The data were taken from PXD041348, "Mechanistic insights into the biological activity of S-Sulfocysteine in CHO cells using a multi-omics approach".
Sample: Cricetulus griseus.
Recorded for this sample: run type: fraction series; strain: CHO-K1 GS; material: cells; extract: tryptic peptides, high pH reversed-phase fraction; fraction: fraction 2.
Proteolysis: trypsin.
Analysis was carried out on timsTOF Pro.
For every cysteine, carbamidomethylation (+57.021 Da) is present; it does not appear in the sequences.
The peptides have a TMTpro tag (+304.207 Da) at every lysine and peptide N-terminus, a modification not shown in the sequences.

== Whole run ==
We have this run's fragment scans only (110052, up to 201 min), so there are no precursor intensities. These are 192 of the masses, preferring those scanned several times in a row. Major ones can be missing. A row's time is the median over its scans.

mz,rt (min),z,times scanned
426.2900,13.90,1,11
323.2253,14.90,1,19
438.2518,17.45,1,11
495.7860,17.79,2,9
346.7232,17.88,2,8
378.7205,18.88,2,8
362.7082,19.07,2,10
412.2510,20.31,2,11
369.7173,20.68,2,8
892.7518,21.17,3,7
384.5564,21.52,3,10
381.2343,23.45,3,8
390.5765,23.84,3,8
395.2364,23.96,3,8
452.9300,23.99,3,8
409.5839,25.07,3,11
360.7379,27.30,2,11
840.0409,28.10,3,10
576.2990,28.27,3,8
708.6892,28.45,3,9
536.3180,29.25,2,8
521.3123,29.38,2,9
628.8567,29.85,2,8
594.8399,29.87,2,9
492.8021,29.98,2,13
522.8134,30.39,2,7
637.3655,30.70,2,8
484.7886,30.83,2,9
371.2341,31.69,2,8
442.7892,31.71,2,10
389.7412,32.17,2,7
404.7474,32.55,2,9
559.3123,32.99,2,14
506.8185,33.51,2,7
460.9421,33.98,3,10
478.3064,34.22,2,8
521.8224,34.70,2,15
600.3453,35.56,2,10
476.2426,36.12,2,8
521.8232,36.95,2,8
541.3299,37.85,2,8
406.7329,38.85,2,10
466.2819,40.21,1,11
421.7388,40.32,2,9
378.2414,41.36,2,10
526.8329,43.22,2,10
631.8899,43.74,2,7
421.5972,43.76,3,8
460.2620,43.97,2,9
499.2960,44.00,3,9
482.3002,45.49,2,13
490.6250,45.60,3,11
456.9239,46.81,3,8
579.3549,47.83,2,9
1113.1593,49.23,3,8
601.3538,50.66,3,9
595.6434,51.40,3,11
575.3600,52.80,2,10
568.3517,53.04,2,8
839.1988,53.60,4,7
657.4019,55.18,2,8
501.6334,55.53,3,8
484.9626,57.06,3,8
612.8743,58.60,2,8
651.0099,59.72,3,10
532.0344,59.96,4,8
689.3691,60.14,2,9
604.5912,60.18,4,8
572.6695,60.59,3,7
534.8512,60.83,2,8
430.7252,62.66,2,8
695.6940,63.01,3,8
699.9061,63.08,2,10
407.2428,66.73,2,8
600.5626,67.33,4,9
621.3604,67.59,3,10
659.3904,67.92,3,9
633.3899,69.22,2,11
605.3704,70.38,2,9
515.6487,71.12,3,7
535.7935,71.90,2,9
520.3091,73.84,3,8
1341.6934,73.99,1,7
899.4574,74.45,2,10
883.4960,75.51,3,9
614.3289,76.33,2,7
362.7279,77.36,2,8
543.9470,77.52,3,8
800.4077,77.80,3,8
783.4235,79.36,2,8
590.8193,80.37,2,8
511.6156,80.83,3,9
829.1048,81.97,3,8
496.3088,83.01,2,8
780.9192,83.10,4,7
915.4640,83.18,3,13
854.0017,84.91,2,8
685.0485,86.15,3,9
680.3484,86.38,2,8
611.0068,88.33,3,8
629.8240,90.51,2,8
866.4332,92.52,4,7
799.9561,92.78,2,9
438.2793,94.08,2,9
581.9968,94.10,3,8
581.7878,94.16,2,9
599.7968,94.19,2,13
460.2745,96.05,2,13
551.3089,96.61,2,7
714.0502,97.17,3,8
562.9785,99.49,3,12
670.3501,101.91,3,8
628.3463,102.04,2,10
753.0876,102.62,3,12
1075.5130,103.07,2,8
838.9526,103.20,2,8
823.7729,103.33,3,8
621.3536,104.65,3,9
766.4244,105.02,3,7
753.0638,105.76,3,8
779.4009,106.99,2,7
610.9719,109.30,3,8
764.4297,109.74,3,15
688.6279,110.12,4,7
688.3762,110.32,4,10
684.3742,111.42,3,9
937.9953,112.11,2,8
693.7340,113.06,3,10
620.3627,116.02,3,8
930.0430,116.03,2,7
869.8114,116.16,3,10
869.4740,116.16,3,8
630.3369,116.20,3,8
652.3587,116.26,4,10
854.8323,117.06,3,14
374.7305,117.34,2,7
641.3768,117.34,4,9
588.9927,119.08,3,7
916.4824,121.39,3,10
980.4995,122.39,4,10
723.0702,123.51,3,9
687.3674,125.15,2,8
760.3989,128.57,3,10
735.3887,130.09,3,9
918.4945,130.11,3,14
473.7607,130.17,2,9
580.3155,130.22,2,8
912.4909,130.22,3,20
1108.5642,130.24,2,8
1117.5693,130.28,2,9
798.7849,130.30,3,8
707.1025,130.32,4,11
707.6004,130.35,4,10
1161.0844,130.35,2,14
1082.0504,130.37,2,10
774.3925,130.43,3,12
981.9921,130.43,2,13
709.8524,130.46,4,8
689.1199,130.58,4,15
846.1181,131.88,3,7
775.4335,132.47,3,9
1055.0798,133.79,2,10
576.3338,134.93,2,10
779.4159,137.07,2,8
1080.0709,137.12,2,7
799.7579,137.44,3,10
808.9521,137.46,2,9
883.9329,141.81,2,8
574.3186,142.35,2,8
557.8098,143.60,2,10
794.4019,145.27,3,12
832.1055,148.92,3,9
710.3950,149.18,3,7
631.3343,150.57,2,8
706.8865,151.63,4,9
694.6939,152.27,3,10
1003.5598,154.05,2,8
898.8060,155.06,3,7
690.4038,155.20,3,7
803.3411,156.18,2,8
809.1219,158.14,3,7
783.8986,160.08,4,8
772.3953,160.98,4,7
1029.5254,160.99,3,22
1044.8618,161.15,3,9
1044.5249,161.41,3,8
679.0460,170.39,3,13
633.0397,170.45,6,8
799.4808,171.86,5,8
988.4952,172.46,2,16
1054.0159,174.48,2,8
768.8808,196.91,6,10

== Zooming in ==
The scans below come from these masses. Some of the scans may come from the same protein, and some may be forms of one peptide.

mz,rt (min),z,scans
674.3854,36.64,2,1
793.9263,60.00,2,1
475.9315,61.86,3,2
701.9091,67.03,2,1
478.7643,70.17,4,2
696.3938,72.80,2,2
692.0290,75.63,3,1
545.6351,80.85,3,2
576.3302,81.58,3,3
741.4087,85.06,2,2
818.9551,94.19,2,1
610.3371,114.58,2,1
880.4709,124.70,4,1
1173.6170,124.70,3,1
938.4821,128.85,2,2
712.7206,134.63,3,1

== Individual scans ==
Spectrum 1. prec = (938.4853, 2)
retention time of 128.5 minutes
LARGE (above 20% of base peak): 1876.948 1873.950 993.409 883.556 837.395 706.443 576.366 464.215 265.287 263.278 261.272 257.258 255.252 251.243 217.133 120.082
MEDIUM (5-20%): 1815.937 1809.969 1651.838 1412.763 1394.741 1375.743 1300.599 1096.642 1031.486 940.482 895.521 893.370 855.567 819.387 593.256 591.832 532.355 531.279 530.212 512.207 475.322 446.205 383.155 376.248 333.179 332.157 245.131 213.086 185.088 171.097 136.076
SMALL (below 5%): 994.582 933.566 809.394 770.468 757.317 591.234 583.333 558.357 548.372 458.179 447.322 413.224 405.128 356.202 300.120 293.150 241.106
Annotation: 120.08 [imm(F)]; 300.12 [internal PDS]; 332.16 [internal PFS]; 376.25 [b(1)]; 446.21 [y(4)-H2O]; 447.32 [a(2)]; 464.22 [y(4)]; 475.32 [b(2)]; 530.21 [internal PDSTE]; 548.37 [a(3)]; 558.36 [b(3)-H2O]; 576.37 [b(3)]; 593.26 [y(5)]; 770.47 [b(5)]; 883.56 [b(6)]; 993.41 [y(9)]; 1300.60 [y(12)]; 1394.74 [b(11)-H2O]; 1412.76 [b(11)]
Peptide call: AVTPPLPDSTEPFSN (secure)
From: A-kinase anchor protein 1, mitochondrial (Akap1, A0A8C2LIQ2)

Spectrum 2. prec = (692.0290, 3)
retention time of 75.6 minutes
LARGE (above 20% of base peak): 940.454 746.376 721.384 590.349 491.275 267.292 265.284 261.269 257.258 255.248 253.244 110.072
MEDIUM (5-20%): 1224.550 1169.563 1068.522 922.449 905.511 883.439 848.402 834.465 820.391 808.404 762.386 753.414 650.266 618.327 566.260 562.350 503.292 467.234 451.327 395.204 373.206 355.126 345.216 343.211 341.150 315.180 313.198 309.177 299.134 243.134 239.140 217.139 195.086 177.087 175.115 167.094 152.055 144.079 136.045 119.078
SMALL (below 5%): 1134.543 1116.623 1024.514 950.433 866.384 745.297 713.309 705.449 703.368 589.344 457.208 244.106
Annotation: 110.07 [imm(H)]; 491.28 [b(2)]; 503.29 [y(4)]; 562.35 [a(3)]; 590.35 [b(3)]; 618.33 [y(5)]; 703.37 [b(4)-H2O]; 721.38 [b(4)]; 746.38 [y(6)]; 834.47 [b(5)]; 883.44 [y(7)]; 905.51 [b(6)]; 922.45 [y(8)-H2O]; 940.45 [y(8)]; 1068.52 [y(9)]; 1116.62 [b(8)-H2O]; 1169.56 [y(10)]
Peptide call: ADVMIATQGHQDQSIR (secure)
From: RNA helicase (LOC100766941, G3IG25)

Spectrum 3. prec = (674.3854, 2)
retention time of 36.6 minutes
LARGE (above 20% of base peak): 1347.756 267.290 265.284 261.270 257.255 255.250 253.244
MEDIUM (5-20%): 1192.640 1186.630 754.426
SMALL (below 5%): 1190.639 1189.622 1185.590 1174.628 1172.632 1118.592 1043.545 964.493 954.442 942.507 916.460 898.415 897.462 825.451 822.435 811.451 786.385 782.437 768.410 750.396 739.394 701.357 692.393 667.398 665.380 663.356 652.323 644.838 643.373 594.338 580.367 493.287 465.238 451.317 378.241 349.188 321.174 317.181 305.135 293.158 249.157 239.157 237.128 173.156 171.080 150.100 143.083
Annotation: 451.32 [y(1)]; 493.29 [b(2)]; 580.37 [y(2)]; 594.34 [b(3)]; 663.36 [b(4)-H2O]; 665.38 [parent-H2O++]; 667.40 [y(3)]; 750.40 [b(5)-H2O]; 754.43 [y(4)]; 768.41 [b(5)]; 897.46 [b(6)]; 942.51 [y(6)]; 1347.76 [parent]
Peptide call: TSTSSEK (probable)
From: RNA helicase (LOC100766941, G3IG25)

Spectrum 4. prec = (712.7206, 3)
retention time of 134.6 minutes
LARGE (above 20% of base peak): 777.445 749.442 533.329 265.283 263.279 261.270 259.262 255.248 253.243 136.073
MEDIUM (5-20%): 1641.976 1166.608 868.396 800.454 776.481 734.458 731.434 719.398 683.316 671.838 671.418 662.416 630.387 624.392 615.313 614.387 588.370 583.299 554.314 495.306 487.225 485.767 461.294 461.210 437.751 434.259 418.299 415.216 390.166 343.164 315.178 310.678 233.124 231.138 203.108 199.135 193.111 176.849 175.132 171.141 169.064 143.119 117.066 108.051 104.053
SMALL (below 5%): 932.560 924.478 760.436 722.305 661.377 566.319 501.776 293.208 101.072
Annotation: 136.07 [imm(Y)]; 390.17 [internal PYE]; 434.26 [b(1)]; 533.33 [b(2)]; 614.39 [y(2)]; 630.39 [b(3)]; 671.42 [y(3)]; 671.84 [y(9)-NH3++]; 777.45 [b(4)]; 800.45 [y(4)]; 1166.61 [b(7)]
Peptide call: EVPFPYEAVEGYK (secure)
From: A-kinase anchor protein 1, mitochondrial (Akap1, A0A8C2LIQ2)

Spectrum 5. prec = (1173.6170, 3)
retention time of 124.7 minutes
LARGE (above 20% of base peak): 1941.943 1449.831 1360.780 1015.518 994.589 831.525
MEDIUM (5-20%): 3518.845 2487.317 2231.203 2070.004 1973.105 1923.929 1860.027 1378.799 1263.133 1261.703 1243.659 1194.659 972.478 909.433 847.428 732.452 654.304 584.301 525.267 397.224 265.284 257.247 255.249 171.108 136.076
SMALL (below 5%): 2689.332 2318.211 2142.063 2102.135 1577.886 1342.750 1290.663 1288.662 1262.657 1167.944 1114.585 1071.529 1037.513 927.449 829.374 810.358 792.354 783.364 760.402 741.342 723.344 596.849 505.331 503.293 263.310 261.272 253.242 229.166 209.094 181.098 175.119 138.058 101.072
Annotation: 101.07 [imm(Q)]; 136.08 [imm(Y)]; 175.12 [y(1)]; 503.29 [y(5)]; 505.33 [b(2)]; 525.27 [internal PQGLE]; 584.30 [internal PTSVAQ]; 732.45 [b(4)]; 760.40 [y(7)]; 831.53 [b(5)]; 847.43 [y(8)]; 972.48 [y(28)+++]; 994.59 [b(6)]; 1015.52 [y(10)]; 1114.59 [y(11)]; 1167.94 [parent-NH3+++]; 1261.70 [b(9)-H2O]; 1263.13 [y(25)++]; 1288.66 [y(13)]; 1360.78 [b(10)-H2O]; 1378.80 [b(10)]; 1449.83 [b(11)]; 1577.89 [b(12)]; 1860.03 [b(15)]; 1923.93 [y(19)-H2O]; 1941.94 [y(19)]; 1973.11 [b(16)]; 2070.00 [y(20)]; 2102.14 [b(17)]; 2231.20 [b(18)]; 2318.21 [b(19)]; 2487.32 [b(21)-NH3]; 3518.85 [parent]
Peptide call: TVVQVYPTSVAQPQGLEESSVPASQETGLGR (secure)
From: A-kinase anchor protein 1, mitochondrial (Akap1, A0A8C2LIQ2)

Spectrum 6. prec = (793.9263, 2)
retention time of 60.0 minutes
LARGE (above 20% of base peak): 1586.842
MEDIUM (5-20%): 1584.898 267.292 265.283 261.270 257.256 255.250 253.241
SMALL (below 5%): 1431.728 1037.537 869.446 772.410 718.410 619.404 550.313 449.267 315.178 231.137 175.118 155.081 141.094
Annotation: 175.12 [y(1)]; 449.27 [b(2)]; 550.31 [b(3)]; 718.41 [b(5)]; 869.45 [y(9)]; 1037.54 [y(11)]; 1586.84 [parent]
Peptide call: GSTPAPGSPGEGLR (probable)
From: Tudor domain-containing protein 7 (Tdrd7, A0A8C2N1B9)

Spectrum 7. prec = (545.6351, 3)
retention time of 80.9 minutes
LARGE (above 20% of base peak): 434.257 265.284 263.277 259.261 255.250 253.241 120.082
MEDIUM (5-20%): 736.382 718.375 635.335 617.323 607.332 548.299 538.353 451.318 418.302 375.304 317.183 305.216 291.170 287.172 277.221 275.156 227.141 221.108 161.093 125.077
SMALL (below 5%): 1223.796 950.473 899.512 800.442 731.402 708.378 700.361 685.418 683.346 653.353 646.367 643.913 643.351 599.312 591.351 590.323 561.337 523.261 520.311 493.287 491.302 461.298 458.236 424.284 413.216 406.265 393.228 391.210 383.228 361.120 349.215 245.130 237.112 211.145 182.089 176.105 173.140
Annotation: 120.08 [imm(F)]; 305.22 [tag ion]; 406.27 [a(1)]; 434.26 [b(1)]; 451.32 [y(1)]; 520.31 [a(2)]; 538.35 [y(2)]; 548.30 [b(2)]; 607.33 [a(3)]; 617.32 [b(3)-H2O]; 635.34 [b(3)]; 685.42 [y(3)]; 718.38 [b(4)-H2O]; 736.38 [b(4)]; 800.44 [y(4)]; 899.51 [y(5)]; 950.47 [b(6)]
Peptide call: ENSTVDFSK (secure)
From: Anion exchange protein (Slc4a7, A0A9J7F1C7)

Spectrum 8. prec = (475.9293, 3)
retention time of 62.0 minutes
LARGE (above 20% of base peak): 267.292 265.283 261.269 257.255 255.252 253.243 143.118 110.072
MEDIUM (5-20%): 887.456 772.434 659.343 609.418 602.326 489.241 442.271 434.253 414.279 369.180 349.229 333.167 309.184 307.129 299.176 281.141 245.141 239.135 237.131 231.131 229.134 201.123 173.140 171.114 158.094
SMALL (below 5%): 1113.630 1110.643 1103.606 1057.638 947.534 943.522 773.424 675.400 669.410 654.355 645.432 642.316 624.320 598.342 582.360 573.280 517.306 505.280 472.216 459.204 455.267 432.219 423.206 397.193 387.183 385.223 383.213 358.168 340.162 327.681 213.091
Annotation: 110.07 [imm(H)]; 158.09 [y(1)-NH3]; 327.68 [b(3)++]; 358.17 [y(3)-NH3]; 414.28 [a(1)]; 432.22 [y(4)]; 442.27 [b(1)]; 472.22 [y(5)-NH3]; 489.24 [y(5)]; 602.33 [y(6)]; 642.32 [y(7)-NH3]; 654.36 [b(3)]; 659.34 [y(7)]; 772.43 [y(8)]; 887.46 [y(9)]
Peptide call: HPDLGLGGAER (probable)
From: Alpha-1,3/1,6-mannosyltransferase ALG2 (Alg2, A0A3L7I4P5)

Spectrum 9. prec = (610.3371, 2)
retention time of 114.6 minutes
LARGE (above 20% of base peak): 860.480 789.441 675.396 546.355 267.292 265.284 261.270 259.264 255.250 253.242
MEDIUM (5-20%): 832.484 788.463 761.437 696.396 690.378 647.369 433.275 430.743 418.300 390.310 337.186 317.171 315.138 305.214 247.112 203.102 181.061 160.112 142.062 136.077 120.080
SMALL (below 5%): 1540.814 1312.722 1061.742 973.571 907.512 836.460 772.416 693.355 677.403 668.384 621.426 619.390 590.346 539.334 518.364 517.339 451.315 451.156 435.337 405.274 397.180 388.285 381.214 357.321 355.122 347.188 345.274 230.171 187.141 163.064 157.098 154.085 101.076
Annotation: 247.11 [y(2)]; 305.21 [tag ion]; 390.31 [a(1)]; 418.30 [b(1)]; 518.36 [a(2)]; 546.36 [b(2)]; 675.40 [b(3)]; 772.42 [b(4)-NH3]; 789.44 [b(4)]; 832.48 [a(5)]; 860.48 [b(5)]; 973.57 [b(6)]
Peptide call: IQENALPM (secure)
From: RNA helicase (LOC100766941, G3IG25)

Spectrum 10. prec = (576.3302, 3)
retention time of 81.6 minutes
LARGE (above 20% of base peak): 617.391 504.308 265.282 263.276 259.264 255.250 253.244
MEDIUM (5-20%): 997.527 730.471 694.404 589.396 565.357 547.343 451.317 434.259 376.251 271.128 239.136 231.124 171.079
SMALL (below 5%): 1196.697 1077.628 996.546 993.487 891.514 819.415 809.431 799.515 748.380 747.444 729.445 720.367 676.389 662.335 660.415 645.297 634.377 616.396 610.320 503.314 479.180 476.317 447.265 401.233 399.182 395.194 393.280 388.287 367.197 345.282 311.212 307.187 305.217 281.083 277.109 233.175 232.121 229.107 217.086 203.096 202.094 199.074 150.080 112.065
Annotation: 376.25 [b(1)]; 451.32 [y(1)]; 476.32 [a(2)]; 504.31 [b(2)]; 565.36 [y(2)]; 589.40 [a(3)]; 617.39 [b(3)]; 676.39 [y(3)-H2O]; 694.40 [y(3)]; 730.47 [b(4)]; 809.43 [y(4)]
Peptide call: AQIISTDENK (secure)
From: Tudor domain-containing protein 7 (Tdrd7, A0A8C2N1B9)

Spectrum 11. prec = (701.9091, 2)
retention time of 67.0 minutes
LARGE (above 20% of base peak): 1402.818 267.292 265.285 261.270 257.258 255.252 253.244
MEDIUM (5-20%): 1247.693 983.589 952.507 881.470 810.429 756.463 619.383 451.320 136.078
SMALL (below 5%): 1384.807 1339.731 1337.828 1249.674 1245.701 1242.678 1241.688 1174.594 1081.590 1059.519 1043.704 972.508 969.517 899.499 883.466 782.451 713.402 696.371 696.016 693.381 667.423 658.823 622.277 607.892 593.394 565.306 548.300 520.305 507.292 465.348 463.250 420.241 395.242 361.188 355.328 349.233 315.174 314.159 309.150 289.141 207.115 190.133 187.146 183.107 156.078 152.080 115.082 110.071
Annotation: 136.08 [imm(Y)]; 420.24 [b(1)]; 451.32 [y(1)]; 520.31 [a(2)]; 548.30 [b(2)]; 593.39 [y(3)]; 756.46 [y(4)]; 810.43 [b(4)]; 881.47 [b(5)]; 952.51 [b(6)]; 983.59 [y(6)]; 1402.82 [parent]
Peptide call: DQVYAAK (probable)
From: Tudor domain-containing protein 7 (Tdrd7, A0A8C2N1B9)

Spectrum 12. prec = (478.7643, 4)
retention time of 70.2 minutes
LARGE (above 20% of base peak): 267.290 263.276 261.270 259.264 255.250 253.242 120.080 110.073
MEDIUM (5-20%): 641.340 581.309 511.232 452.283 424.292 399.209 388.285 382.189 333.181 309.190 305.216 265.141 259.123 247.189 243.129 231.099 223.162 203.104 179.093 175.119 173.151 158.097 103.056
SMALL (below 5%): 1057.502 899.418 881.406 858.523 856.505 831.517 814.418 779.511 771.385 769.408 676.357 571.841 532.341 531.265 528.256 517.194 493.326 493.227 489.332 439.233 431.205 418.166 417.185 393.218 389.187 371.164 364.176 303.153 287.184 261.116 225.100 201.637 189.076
Annotation: 110.07 [imm(H)]; 120.08 [imm(F)]; 175.12 [y(1)]; 305.22 [tag ion]; 382.19 [y(3)-NH3]; 399.21 [y(3)]; 424.29 [a(1)]; 452.28 [b(1)]; 511.23 [y(4)-NH3]; 528.26 [y(4)]; 571.84 [b(4)++]; 641.34 [y(5)]; 881.41 [y(7)-H2O]; 899.42 [y(7)]
Peptide call: FEKEELESHR (secure)
From: Anion exchange protein (Slc4a7, A0A9J7F1C7)

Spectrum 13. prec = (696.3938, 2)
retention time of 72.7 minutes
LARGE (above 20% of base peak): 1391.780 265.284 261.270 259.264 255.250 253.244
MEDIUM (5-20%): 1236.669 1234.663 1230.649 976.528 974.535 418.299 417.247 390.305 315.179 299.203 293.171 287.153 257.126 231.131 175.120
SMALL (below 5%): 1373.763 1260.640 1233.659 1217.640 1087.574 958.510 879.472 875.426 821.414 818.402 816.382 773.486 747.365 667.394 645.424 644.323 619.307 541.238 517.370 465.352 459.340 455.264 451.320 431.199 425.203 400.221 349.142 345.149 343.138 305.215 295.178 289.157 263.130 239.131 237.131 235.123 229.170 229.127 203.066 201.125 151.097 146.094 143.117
Annotation: 175.12 [y(1)]; 305.22 [tag ion]; 390.31 [a(1)]; 400.22 [y(3)-NH3]; 417.25 [y(3)]; 418.30 [b(1)]; 517.37 [b(2)]; 619.31 [y(5)]; 645.42 [b(3)]; 747.37 [y(6)]; 773.49 [b(4)]; 875.43 [y(7)]; 958.51 [b(6)-NH3]; 1391.78 [parent]
Peptide call: IVQQSDLER (probable)
From: Alpha-1,3/1,6-mannosyltransferase ALG2 (Alg2, A0A3L7I4P5)

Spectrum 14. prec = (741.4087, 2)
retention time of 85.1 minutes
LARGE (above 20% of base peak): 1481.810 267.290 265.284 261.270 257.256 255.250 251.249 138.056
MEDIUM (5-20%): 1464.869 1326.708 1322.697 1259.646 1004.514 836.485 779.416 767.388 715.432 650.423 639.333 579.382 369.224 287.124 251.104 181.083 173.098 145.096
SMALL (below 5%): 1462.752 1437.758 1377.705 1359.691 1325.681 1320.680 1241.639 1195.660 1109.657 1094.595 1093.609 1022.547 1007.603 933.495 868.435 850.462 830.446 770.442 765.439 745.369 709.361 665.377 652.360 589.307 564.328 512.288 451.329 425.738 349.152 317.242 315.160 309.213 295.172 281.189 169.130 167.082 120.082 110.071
Annotation: 120.08 [imm(F)]; 652.36 [b(3)]; 715.43 [y(3)]; 767.39 [b(4)]; 868.44 [b(5)]; 1481.81 [parent]
Peptide call: AFEDTYK (probable)
From: Tudor domain-containing protein 7 (Tdrd7, A0A8C2N1B9)

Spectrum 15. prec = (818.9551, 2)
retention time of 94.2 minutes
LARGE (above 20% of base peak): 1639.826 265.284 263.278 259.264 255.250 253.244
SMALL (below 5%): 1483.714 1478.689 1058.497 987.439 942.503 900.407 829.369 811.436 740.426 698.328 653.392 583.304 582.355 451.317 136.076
Annotation: no assignments
Peptide call: no peptide assigned

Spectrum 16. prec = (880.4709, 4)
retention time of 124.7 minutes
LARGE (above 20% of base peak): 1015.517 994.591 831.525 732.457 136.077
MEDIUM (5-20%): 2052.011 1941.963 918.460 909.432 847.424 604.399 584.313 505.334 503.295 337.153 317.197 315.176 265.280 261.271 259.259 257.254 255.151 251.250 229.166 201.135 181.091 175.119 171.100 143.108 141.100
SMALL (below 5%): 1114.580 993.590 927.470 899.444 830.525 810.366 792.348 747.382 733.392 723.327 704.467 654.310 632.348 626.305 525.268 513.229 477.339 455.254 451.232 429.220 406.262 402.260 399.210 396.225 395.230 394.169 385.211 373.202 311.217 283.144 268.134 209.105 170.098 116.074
The same neutral mass as scan 5, in a different charge state and at about the same time. Shared peaks include scan 5's b(5), b(6), y(1), y(5), y(8), y(10), y(11) and y(19).
Annotation: 136.08 [imm(Y)]; 175.12 [y(1)]; 385.21 [internal PTSV]; 396.23 [internal VAQP]; 406.26 [b(1)]; 477.34 [a(2)]; 503.30 [y(5)]; 505.33 [b(2)]; 513.23 [internal PASQE]; 525.27 [internal PQGLE]; 604.40 [b(3)]; 654.31 [internal PQGLEE]; 704.47 [a(4)]; 732.46 [b(4)]; 831.53 [b(5)]; 847.42 [y(8)]; 918.46 [y(9)]; 994.59 [b(6)]; 1015.52 [y(10)]; 1114.58 [y(11)]; 1941.96 [y(19)]; 2052.01 [y(20)-H2O]
Peptide call: TVVQVYPTSVAQPQGLEESSVPASQETGLGR (probable)
From: A-kinase anchor protein 1, mitochondrial (Akap1, A0A8C2LIQ2)

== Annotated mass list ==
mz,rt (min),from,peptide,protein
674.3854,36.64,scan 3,TSTSSEK,RNA helicase (G3IG25)
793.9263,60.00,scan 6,GSTPAPGSPGEGLR,Tdrd7
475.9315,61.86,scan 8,HPDLGLGGAER,Alg2
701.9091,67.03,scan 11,DQVYAAK,Tdrd7
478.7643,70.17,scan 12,FEKEELESHR,Slc4a7
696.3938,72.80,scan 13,IVQQSDLER,Alg2
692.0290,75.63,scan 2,ADVMIATQGHQDQSIR,RNA helicase (G3IG25)
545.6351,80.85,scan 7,ENSTVDFSK,Slc4a7
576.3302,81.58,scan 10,AQIISTDENK,Tdrd7
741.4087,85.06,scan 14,AFEDTYK,Tdrd7
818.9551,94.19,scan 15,no label,-
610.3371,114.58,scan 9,IQENALPM,RNA helicase (G3IG25)
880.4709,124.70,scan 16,TVVQVYPTSVAQPQGLEESSVPASQETGLGR,Akap1
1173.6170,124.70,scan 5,TVVQVYPTSVAQPQGLEESSVPASQETGLGR,Akap1
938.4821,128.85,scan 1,AVTPPLPDSTEPFSN,Akap1
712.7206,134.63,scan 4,EVPFPYEAVEGYK,Akap1

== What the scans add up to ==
- Scans 1, 4, 5 and 16: 3 peptides of A-kinase anchor protein 1, mitochondrial (Akap1, A0A8C2LIQ2). These scans cover residues 174-186, 354-384 and 506-520 of its 878 residues.
- Scans 2, 3 and 9: 3 peptides of RNA helicase (LOC100766941, G3IG25). These scans cover residues 40-46, 117-124 and 243-258 of its 478 residues.
- Scans 6, 10, 11 and 14: 4 peptides of Tudor domain-containing protein 7 (Tdrd7, A0A8C2N1B9). These scans cover residues 385-391, 553-562, 886-899 and 983-989 of its 1119 residues.
- Scans 7 and 12: 2 peptides of Anion exchange protein (Slc4a7, A0A9J7F1C7). These scans cover residues 37-46 and 418-426 of its 1256 residues.
- Scans 8 and 13: 2 peptides of Alpha-1,3/1,6-mannosyltransferase ALG2 (Alg2, A0A3L7I4P5). These scans cover residues 21-31 and 287-295 of its 415 residues.